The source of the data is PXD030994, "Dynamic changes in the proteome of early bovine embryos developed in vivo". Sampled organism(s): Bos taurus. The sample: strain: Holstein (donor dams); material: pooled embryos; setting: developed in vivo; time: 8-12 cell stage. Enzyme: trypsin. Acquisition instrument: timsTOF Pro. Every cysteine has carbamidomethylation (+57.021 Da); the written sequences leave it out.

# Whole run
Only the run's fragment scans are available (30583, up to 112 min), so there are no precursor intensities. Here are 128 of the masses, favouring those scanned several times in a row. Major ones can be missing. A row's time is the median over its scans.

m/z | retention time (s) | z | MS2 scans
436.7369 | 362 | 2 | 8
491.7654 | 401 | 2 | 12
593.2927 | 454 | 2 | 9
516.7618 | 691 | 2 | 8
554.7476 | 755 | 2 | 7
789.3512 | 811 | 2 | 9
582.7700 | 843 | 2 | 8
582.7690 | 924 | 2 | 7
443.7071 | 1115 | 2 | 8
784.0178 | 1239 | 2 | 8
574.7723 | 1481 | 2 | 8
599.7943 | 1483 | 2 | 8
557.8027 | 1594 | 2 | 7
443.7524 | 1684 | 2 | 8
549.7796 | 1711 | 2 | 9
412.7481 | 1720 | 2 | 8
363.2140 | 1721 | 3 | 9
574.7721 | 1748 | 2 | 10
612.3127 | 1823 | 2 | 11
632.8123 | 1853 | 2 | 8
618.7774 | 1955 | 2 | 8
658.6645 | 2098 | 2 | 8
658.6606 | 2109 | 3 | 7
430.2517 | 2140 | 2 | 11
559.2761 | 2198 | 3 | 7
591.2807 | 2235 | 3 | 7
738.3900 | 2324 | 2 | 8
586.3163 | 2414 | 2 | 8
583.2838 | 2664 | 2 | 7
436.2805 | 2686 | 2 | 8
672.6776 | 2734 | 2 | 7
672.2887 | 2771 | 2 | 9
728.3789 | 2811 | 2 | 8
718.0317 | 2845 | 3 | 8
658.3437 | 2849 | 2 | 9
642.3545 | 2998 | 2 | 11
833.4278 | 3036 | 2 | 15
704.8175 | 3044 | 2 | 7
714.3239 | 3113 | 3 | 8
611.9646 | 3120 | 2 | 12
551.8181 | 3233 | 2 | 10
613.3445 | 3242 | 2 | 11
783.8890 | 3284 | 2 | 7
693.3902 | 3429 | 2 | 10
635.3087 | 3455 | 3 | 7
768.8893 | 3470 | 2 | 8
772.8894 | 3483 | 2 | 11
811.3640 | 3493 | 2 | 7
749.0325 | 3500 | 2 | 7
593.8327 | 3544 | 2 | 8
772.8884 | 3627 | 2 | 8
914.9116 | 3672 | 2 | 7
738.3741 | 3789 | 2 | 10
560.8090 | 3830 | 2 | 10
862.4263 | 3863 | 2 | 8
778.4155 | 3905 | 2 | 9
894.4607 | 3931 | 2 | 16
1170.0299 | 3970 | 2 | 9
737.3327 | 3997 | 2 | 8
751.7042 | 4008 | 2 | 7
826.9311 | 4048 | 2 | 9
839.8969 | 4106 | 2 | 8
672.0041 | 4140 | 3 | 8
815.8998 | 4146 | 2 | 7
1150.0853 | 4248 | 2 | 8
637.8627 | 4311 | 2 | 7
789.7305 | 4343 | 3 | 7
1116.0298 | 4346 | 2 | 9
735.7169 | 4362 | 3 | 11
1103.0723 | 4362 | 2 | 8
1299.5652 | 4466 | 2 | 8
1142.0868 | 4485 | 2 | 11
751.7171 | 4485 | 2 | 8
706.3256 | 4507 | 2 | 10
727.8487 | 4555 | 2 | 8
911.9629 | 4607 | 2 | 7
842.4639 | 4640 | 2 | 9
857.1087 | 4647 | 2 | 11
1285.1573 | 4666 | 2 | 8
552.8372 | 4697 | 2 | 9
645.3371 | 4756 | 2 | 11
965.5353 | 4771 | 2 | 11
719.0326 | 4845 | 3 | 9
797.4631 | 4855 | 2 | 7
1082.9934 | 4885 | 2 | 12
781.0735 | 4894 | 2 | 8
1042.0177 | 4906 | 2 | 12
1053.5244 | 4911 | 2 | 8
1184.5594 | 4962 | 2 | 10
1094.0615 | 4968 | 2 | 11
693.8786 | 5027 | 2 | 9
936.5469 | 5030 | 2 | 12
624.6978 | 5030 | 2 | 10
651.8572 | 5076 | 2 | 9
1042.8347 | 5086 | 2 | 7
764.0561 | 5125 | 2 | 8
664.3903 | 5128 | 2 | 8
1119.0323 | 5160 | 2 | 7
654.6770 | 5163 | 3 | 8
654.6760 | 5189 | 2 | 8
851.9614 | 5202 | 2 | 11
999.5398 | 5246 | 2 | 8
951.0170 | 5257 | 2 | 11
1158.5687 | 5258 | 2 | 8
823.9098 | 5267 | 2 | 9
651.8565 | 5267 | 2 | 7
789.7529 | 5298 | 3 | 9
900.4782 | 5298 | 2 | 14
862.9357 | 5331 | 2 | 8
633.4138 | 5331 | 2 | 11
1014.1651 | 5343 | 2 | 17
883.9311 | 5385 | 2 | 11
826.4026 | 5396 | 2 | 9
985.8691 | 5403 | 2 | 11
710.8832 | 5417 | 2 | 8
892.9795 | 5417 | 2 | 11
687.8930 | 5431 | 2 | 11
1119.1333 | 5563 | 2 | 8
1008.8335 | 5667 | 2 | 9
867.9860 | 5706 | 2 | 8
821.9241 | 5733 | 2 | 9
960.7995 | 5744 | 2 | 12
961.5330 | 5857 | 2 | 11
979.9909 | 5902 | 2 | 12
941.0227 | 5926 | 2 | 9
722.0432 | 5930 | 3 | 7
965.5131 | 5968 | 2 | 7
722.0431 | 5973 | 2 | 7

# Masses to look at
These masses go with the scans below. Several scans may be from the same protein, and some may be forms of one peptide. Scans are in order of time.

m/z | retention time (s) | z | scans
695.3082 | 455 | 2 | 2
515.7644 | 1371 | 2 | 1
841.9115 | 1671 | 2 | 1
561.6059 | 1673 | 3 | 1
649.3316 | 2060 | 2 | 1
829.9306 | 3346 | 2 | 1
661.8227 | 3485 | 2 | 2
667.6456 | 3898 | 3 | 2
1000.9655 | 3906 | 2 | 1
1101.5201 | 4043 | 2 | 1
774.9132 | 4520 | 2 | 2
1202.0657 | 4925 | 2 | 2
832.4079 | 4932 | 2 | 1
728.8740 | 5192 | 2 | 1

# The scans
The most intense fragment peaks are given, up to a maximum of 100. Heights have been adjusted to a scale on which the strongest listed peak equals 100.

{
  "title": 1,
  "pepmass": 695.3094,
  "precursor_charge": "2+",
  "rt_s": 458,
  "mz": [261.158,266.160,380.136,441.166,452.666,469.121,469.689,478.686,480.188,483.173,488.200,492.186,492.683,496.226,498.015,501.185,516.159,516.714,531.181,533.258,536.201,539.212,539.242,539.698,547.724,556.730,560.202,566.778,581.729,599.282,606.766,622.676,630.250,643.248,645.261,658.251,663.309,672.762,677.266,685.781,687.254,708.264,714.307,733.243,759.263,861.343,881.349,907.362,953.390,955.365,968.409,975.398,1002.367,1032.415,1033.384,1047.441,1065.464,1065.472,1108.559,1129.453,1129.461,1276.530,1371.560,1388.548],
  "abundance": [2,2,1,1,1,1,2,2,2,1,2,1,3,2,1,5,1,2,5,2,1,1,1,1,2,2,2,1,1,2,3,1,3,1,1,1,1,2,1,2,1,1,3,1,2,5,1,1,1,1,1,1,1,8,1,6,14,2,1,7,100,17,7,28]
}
Peptide: IFPGNM(ox)DNNSHK - 0.99
From: Lactadherin (MFGE8, Q95114)
Fragment annotation: y5 = 599.282; y6 = 714.307; y7 = 861.343; y8 = 975.398; y8^2+ = 488.200; y9 = 1032.415; y9^2+ = 516.714; y10 = 1129.461; y11 = 1276.530; b2 = 261.158; y2-H2O = 266.160; y9-CH4SO = 968.409; y10-CH4SO = 1065.464; y10-NH3^2+ = 556.730; y11-NH3^2+ = 630.250; parent-CH4SO^2+ = 663.309; internal PGNM(ox)D = 531.181

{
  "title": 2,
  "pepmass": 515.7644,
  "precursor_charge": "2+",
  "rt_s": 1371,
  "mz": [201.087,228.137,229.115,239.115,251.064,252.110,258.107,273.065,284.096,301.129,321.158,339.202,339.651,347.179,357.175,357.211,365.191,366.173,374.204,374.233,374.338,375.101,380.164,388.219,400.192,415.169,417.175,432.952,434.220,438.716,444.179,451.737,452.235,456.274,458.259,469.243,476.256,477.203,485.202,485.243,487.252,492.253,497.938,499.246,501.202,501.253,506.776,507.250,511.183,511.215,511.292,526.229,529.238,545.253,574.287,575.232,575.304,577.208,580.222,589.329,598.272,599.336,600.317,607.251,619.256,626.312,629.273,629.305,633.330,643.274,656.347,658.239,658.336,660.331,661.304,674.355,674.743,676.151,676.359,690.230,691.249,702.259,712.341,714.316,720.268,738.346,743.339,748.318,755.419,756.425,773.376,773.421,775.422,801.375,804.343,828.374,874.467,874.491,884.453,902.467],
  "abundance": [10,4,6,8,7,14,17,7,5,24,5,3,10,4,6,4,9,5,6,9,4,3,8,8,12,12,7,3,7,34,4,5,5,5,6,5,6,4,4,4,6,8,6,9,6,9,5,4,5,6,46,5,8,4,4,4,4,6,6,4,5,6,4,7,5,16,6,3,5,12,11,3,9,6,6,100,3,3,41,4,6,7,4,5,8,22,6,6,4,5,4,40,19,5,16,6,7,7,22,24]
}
Peptide: unknown

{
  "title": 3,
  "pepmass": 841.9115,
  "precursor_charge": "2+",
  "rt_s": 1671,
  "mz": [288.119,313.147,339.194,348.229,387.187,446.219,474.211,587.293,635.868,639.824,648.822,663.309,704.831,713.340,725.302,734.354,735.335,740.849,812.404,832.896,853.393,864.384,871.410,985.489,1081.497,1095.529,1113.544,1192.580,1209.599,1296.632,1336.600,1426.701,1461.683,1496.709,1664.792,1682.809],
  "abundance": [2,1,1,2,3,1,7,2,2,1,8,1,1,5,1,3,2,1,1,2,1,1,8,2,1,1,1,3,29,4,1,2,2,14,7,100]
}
Peptide: SVAESPQLHEEESLK - 0.99
From: Gastrin-releasing peptide (GRP, Q863C3)
Fragment annotation: y6 = 734.354; y7 = 871.410; y10 = 1209.599; y11 = 1296.632; y11^2+ = 648.822; y12^2+ = 713.340; y13 = 1496.709; b4 = 387.187; b5 = 474.211; b8 = 812.404; b12 = 1336.600; y5-H2O = 587.293; y7-H2O = 853.393; y9-NH3 = 1095.529; y10-NH3 = 1192.580; y11-H2O^2+ = 639.824; y12-NH3^2+ = 704.831; a5 = 446.219; parent-H2O^2+ = 832.896; parent = 1682.809; internal AES = 288.119; internal SPQ = 313.147

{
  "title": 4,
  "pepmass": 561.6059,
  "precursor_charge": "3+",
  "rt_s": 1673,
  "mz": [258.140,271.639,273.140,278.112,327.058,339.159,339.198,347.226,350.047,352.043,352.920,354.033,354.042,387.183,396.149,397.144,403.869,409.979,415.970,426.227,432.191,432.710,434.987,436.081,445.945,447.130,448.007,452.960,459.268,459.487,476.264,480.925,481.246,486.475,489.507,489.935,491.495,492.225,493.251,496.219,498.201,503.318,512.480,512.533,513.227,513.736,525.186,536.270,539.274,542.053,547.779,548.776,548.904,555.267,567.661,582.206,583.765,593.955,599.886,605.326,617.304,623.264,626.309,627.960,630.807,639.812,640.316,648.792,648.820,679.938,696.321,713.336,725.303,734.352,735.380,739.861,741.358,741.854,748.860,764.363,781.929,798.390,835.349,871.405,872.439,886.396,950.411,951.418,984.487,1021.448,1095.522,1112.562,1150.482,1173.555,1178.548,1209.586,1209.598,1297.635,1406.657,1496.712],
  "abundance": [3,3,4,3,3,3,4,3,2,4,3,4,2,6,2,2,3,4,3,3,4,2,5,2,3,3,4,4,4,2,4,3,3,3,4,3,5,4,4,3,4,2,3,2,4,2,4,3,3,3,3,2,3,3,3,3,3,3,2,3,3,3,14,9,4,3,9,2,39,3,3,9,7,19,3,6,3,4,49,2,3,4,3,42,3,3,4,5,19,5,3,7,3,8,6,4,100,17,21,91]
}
Same neutral mass as scan 3, at another charge and at about the same time. Shared peaks include scan 3's b4, y6, y7, y10, y11^2+, y12^2+ and y13.
Peptide: SVAESPQLHEEESLK - 0.99
From: Gastrin-releasing peptide (GRP, Q863C3)
Fragment annotation: y3 = 347.226; y4 = 476.264; y6 = 734.352; y7 = 871.405; y8 = 984.487; y9 = 1112.562; y10 = 1209.598; y11^2+ = 648.820; y12^2+ = 713.336; y13 = 1496.712; y13^2+ = 748.860; y14^2+ = 798.390; b3 = 258.140; b4 = 387.183; y9-NH3 = 1095.522; y9-H2O^2+ = 547.779; y11-H2O^2+ = 639.812; y11-NH3^2+ = 640.316; y13-H2O^2+ = 739.861; internal PQL = 339.198; internal HEE = 396.149; internal SPQL = 426.227; internal HEEE = 525.186

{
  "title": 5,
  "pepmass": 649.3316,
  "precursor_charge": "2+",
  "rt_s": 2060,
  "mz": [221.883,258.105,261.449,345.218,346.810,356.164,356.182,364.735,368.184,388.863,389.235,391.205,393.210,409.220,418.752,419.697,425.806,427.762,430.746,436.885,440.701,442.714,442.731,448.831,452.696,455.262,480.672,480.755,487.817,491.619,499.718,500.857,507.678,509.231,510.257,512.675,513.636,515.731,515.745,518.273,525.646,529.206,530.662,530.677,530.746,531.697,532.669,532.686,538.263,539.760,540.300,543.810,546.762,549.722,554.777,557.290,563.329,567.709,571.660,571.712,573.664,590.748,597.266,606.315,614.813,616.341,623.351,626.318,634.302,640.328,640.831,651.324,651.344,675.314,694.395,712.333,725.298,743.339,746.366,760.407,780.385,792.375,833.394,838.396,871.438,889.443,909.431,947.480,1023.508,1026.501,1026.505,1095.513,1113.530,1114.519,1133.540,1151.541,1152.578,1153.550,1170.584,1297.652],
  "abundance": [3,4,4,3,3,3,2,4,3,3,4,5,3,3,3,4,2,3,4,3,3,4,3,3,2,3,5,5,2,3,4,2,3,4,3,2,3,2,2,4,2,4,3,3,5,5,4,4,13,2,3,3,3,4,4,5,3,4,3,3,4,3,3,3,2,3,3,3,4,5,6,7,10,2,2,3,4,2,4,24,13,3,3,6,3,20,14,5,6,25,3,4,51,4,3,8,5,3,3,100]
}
Peptide: ALSHEIEELEK - 0.99
From: Structural maintenance of chromosomes protein (SMC2, F1MY41)
Fragment annotation: y3 = 389.235; y4 = 518.273; y6 = 760.407; y7 = 889.443; y8 = 1026.505; y9 = 1113.530; b4 = 409.220; b5 = 538.263; b6 = 651.344; b7 = 780.385; b8 = 909.431; b10 = 1151.541; y7-H2O = 871.438; y9-H2O = 1095.513; b4-H2O = 391.205; b10-H2O = 1133.540; a6 = 623.351; parent-H2O^2+ = 640.328; parent-NH3^2+ = 640.831; parent = 1297.652; internal HEIE = 509.231

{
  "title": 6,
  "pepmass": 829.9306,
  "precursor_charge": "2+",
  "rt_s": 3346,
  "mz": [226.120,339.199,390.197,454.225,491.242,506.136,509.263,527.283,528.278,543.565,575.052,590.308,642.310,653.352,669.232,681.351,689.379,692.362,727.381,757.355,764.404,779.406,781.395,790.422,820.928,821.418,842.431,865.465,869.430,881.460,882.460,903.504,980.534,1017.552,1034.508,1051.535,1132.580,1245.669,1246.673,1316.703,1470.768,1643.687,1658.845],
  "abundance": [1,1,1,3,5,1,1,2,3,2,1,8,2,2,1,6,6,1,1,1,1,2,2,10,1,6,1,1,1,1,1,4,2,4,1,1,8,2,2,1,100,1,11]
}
Peptide: TSPGALDNITVVTADGK - 0.99
From: Ribosome-recycling factor, mitochondrial (MRRF, Q0VCQ4)
Fragment annotation: y4 = 390.197; y5 = 491.242; y6 = 590.308; y7 = 689.379; y8 = 790.422; y9 = 903.504; y10 = 1017.552; y11 = 1132.580; y12 = 1245.669; y13 = 1316.703; y15 = 1470.768; y16^2+ = 779.406; b6 = 527.283; b7 = 642.310; b9 = 869.430; y15-NH3^2+ = 727.381; b6-H2O = 509.263; b11-H2O = 1051.535; parent-H2O^2+ = 820.928; parent-NH3^2+ = 821.418; parent = 1658.845; internal PGAL = 339.199; internal PGALD = 454.225; y12 M+1 = 1246.673

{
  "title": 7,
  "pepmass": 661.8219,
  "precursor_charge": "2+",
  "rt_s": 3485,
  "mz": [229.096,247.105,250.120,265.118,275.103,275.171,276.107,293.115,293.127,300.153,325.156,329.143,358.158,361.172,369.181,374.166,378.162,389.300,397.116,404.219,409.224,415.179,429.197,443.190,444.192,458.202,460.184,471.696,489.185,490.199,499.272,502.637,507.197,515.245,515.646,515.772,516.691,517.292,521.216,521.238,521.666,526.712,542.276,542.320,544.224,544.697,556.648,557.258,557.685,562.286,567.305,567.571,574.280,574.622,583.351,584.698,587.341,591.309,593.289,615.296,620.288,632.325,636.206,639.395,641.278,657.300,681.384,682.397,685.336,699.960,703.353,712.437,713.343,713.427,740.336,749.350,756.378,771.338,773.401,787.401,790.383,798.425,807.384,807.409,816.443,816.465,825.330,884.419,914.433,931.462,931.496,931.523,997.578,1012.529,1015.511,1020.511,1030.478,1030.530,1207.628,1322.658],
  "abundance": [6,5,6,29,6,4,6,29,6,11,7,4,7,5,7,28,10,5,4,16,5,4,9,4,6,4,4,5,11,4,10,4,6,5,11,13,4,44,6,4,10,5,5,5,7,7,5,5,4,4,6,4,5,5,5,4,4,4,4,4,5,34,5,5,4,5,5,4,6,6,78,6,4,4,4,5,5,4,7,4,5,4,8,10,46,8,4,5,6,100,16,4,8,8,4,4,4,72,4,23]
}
Peptide: EYVDLADLEQK - 0.99
From: Ropporin-1-like protein (ROPN1L, Q3T024)
Fragment annotation: y2 = 275.171; y3 = 404.219; y4 = 517.292; y5 = 632.325; y6 = 703.353; y7 = 816.443; y8 = 931.462; y9 = 1030.530; y9^2+ = 515.772; b2 = 293.115; b5 = 620.288; y5-NH3 = 615.296; y7-H2O = 798.425; y8-NH3 = 914.433; y9-H2O = 1012.529; b2-H2O = 275.103; b3-H2O = 374.166; b9-H2O = 1030.478; a2 = 265.118; internal DLA = 300.153; internal DLE = 358.158; internal YVD = 378.162; internal DLAD = 415.179; internal ADLE = 429.197

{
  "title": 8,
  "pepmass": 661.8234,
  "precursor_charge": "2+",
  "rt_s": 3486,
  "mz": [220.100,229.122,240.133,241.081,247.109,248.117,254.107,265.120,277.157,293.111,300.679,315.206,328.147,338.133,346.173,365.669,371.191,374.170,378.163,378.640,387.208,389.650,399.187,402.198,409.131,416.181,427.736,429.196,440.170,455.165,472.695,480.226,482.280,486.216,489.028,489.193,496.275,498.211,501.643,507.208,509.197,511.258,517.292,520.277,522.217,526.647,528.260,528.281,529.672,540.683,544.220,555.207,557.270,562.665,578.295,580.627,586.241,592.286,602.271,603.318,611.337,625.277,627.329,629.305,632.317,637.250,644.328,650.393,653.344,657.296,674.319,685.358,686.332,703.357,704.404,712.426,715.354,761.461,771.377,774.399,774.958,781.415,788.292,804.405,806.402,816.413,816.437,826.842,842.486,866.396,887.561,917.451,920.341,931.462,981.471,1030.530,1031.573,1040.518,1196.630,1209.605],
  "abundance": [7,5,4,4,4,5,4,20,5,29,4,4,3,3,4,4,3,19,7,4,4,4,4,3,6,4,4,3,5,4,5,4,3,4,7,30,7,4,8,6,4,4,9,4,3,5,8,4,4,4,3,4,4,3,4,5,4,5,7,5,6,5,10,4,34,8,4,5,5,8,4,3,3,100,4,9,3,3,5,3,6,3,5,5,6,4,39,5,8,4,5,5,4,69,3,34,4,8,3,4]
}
Same precursor as scan 7 and at about the same time. Recurring here: that scan's b2, y4, y5, y6, y7, y8 and y9.
Peptide: EYVDLADLEQK - 0.99
From: Ropporin-1-like protein (ROPN1L, Q3T024)
Fragment annotation: y4 = 517.292; y5 = 632.317; y6 = 703.357; y7 = 816.437; y8 = 931.462; y9 = 1030.530; b2 = 293.111; b4 = 507.208; y6-NH3 = 686.332; b3-H2O = 374.170; b4-H2O = 489.193; b5-H2O = 602.271; internal LEQ = 371.191; internal YVD = 378.163; internal ADLE = 429.196; internal DLEQ = 486.216

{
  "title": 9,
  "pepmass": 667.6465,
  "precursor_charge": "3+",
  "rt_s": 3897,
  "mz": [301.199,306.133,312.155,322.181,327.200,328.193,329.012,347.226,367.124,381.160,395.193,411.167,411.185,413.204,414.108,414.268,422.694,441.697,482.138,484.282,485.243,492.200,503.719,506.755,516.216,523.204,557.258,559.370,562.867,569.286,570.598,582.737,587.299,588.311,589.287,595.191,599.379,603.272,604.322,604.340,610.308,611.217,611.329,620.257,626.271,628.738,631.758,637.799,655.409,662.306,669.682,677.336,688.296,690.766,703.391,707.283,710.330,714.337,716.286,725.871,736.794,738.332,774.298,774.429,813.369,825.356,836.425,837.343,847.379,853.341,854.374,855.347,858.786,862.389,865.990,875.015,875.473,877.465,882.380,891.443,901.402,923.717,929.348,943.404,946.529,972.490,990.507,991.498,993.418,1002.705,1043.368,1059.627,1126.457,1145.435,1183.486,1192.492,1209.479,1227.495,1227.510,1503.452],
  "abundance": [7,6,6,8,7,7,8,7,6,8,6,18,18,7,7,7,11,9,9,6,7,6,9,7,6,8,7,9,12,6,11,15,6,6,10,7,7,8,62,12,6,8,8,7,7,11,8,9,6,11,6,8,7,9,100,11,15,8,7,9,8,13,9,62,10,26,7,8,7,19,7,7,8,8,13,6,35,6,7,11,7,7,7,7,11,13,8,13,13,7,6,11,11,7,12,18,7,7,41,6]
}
Peptide: SWHWLDGEDTAVQETVK - 0.99
From: Growth arrest-specific protein 6 (GAS6, A0AAA9SCN2)
Fragment annotation: y3 = 347.226; y5 = 604.322; y6 = 703.391; y7 = 774.429; y8 = 875.473; y9 = 990.507; b3 = 411.185; b5 = 710.330; b6 = 825.356; b7 = 882.380; b7^2+ = 441.697; b9 = 1126.457; b10 = 1227.510; y5-NH3 = 587.299; y9-H2O = 972.490; y12-NH3^2+ = 637.799; b8-H2O = 993.418; b10-H2O = 1209.479

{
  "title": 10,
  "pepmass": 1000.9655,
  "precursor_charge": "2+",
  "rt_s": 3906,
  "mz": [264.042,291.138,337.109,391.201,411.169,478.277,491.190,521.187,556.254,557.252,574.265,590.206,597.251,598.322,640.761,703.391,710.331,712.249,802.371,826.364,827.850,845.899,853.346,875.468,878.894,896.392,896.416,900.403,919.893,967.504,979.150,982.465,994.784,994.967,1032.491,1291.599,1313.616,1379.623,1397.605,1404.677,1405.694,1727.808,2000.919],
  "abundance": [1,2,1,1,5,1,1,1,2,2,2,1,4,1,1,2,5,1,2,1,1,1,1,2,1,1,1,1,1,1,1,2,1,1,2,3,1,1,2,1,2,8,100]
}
The same neutral mass as scan 9, in a different charge state and at about the same time. The peaks in common include scan 9's b5, y6 and y8.
Peptide: SWHWLDGEDTAVQETVK - 0.99
From: Growth arrest-specific protein 6 (GAS6, A0AAA9SCN2)
Fragment annotation: y6 = 703.391; y8 = 875.468; y12 = 1291.599; y13 = 1404.677; y15 = 1727.808; b3 = 411.169; b4 = 597.251; b5 = 710.331; b12 = 1397.605; b14^2+ = 827.850; b11-H2O^2+ = 640.761; parent = 2000.919

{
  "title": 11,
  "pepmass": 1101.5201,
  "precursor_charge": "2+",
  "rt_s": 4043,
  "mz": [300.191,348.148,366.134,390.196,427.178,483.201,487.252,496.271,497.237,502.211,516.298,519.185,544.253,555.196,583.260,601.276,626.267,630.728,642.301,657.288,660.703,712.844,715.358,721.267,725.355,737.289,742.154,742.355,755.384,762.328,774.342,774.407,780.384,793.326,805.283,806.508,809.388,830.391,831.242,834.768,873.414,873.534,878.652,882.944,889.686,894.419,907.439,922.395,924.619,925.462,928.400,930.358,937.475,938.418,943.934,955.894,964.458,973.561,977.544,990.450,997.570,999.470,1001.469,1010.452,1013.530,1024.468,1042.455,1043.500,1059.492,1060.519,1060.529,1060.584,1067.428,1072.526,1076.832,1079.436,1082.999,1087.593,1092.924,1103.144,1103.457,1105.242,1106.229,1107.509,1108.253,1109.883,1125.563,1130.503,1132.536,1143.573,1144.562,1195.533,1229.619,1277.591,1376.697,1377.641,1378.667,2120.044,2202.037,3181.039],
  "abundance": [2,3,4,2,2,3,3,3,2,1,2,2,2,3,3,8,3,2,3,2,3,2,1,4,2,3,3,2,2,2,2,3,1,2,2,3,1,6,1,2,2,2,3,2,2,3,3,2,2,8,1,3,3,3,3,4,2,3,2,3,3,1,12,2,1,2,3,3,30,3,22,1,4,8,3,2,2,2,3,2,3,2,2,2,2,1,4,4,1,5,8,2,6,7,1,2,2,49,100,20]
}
Peptide: TVVDEGPQVFAPLSEENENK - 0.99
From: Centromere/kinetochore protein zw10 homolog (ZW10, A0AAF6DLP6)
Fragment annotation: y3 = 390.196; y6 = 762.328; y9 = 1059.492; y11 = 1277.591; y16^2+ = 894.419; y18^2+ = 1001.469; b3 = 300.191; b5 = 544.253; b6 = 601.276; b9 = 925.462; b10 = 1072.526; b11 = 1143.573; y9-NH3 = 1042.455; b9-H2O = 907.439; b11-H2O = 1125.563; parent = 2202.037

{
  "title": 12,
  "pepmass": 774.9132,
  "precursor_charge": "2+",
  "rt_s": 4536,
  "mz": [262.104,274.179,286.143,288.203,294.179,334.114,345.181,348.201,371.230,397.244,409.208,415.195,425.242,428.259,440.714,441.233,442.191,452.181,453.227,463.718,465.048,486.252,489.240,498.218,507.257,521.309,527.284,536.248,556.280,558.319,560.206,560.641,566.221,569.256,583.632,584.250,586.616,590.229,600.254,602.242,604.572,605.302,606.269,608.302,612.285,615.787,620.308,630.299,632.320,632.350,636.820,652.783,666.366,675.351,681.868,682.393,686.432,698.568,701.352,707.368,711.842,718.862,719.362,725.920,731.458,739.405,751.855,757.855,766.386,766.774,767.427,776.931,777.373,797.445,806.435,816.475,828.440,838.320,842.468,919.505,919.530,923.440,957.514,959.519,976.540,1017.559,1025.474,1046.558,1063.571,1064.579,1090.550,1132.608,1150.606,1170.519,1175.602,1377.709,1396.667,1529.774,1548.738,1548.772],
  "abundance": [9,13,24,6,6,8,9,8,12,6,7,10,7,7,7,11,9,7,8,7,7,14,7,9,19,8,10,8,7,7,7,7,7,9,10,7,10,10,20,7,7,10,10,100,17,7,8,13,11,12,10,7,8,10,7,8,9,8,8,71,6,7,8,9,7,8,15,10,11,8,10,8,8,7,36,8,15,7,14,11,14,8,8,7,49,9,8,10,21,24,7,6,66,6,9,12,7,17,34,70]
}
Peptide: GLDLSSGLVVTSLCK - 0.99
From: ADP-ribosylation factor-like protein 2-binding protein (ARL2BP, Q32PC9)
Fragment annotation: y4 = 507.257; y5 = 608.302; y6 = 707.368; y7 = 806.435; y8 = 919.530; y9 = 976.540; y10 = 1063.571; y11 = 1150.606; y12^2+ = 632.350; b3 = 286.143; b5 = 486.252; b7 = 630.299; b9 = 842.468; y4-H2O = 489.240; y9-NH3 = 959.519; y10-NH3 = 1046.558; y11-H2O = 1132.608; b7-H2O = 612.285; parent-NH3^2+ = 766.386; y10 M+1 = 1064.579

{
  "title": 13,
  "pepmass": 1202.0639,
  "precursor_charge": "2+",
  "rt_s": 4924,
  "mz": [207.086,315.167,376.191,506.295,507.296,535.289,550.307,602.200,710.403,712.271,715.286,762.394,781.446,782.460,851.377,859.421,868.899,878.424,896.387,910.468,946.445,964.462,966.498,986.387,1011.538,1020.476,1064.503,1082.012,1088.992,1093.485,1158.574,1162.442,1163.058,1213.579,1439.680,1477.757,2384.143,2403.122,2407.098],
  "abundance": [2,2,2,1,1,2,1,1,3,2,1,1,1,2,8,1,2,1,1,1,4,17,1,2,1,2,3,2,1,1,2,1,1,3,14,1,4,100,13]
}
Peptide: YLSGLDSDIPESDTEAYLSSLK - 0.90
From: Ropporin-1-like protein (ROPN1L, Q3T024)
Fragment annotation: y6 = 710.403; y7 = 781.446; y9 = 1011.538; y11 = 1213.579; y13 = 1439.680; y19^2+ = 1020.476; b8 = 851.377; b9 = 964.462; y16-H2O^2+ = 868.899; b9-H2O = 946.445; parent = 2403.122

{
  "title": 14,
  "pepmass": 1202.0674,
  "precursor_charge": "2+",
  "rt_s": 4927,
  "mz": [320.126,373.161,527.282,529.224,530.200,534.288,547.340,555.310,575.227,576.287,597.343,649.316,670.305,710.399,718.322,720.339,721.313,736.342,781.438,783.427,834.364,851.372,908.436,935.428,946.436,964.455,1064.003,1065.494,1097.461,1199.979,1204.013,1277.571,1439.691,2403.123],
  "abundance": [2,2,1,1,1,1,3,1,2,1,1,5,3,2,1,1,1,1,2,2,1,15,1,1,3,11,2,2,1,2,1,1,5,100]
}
Same precursor as scan 13 and at about the same time. Shared peaks include that scan's b8, b9, y6, y7 and y13.
Peptide: YLSGLDSDIPESDTEAYLSSLK - 0.90
From: Ropporin-1-like protein (ROPN1L, Q3T024)
Fragment annotation: y5 = 547.340; y6 = 710.399; y7 = 781.438; y13 = 1439.691; y13^2+ = 720.339; y17^2+ = 935.428; y20^2+ = 1064.003; b5 = 534.288; b6 = 649.316; b7 = 736.342; b8 = 851.372; b9 = 964.455; b12 = 1277.571; b7-H2O = 718.322; b9-H2O = 946.436; parent = 2403.123

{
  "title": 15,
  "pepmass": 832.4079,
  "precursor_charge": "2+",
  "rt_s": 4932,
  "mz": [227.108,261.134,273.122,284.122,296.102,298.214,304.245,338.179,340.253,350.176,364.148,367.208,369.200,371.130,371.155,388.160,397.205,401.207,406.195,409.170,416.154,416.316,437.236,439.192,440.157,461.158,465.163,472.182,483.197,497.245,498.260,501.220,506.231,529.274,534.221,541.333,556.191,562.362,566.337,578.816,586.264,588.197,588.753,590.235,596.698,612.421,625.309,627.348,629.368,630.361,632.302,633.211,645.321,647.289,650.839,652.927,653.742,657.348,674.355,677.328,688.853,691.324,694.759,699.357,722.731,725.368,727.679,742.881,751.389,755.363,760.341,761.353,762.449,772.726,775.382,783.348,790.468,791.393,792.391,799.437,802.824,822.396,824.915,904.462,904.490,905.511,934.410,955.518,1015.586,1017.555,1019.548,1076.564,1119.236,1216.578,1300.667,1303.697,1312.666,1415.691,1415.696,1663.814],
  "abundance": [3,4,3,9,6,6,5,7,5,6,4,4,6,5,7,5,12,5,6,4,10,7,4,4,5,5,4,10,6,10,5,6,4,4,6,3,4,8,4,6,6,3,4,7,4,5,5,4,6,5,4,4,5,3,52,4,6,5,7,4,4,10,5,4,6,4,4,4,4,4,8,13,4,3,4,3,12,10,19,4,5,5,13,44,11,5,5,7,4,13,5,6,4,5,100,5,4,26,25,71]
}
Peptide: TFDPEGILFFAGGHR - 0.99
From: Growth arrest-specific protein 6 (GAS6, A0AAA9SCN2)
Fragment annotation: y3 = 369.200; y5 = 497.245; y7 = 791.393; y8 = 904.490; y9 = 1017.555; y12 = 1300.667; y12^2+ = 650.839; y13 = 1415.696; b3 = 364.148; b5 = 590.235; b7 = 760.341; y10-NH3^2+ = 529.274; y13-H2O^2+ = 699.357; parent = 1663.814; internal PEG = 284.122; internal PEGI = 397.205

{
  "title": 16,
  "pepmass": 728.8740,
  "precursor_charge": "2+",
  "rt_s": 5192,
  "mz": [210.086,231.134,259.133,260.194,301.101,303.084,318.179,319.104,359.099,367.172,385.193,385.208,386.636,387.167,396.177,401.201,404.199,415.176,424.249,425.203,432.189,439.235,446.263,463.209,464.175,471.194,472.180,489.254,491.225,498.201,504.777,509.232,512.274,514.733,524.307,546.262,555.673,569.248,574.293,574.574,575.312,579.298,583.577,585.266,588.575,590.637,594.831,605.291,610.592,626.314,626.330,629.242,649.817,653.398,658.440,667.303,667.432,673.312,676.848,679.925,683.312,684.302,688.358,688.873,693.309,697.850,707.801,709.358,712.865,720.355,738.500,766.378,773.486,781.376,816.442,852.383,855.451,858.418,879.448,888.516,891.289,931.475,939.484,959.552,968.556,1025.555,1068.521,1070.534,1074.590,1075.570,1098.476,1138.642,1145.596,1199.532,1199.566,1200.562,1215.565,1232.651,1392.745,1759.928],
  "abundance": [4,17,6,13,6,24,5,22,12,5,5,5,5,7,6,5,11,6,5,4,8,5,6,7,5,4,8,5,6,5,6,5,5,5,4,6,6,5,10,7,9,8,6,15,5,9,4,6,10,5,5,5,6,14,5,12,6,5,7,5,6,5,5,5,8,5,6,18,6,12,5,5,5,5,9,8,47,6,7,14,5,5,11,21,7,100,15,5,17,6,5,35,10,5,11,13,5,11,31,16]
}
Peptide: NGM(ox)IGLSDFFVLK - 0.99
From: Ropporin-1-like protein (ROPN1L, Q3T024)
Fragment annotation: y2 = 260.194; y5 = 653.398; y7 = 855.451; y9 = 1025.555; y10 = 1138.642; b3 = 319.104; b4 = 432.189; b10 = 1098.476; y9-NH3^2+ = 504.777; b5-H2O = 471.194; b5-NH3 = 472.180; b6-NH3 = 585.266; parent-NH3^2+ = 720.355; internal DFFV = 509.232

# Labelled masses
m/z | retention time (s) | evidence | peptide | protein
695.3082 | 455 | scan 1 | IFPGNM(ox)DNNSHK | MFGE8
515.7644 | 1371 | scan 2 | unknown | -
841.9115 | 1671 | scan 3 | SVAESPQLHEEESLK | GRP
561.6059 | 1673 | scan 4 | SVAESPQLHEEESLK | GRP
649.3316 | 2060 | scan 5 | ALSHEIEELEK | SMC2
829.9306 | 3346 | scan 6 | TSPGALDNITVVTADGK | MRRF
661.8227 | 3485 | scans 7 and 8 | EYVDLADLEQK | ROPN1L
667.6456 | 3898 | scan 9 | SWHWLDGEDTAVQETVK | GAS6
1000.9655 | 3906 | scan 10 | SWHWLDGEDTAVQETVK | GAS6
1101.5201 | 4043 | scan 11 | TVVDEGPQVFAPLSEENENK | ZW10
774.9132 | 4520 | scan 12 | GLDLSSGLVVTSLCK | ARL2BP
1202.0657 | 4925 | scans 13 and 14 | YLSGLDSDIPESDTEAYLSSLK | ROPN1L
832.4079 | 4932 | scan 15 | TFDPEGILFFAGGHR | GAS6
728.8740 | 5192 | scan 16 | NGM(ox)IGLSDFFVLK | ROPN1L

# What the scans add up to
- Scans 7, 8, 13, 14 and 16: 3 peptides of Ropporin-1-like protein (ROPN1L, Q3T024). These scans cover residues 90-100, 174-195 and 203-215 of its 218 residues.
- Scans 9, 10 and 15: 2 peptides of Growth arrest-specific protein 6 (GAS6, A0AAA9SCN2). These scans cover residues 322-336 and 442-458 of its 671 residues.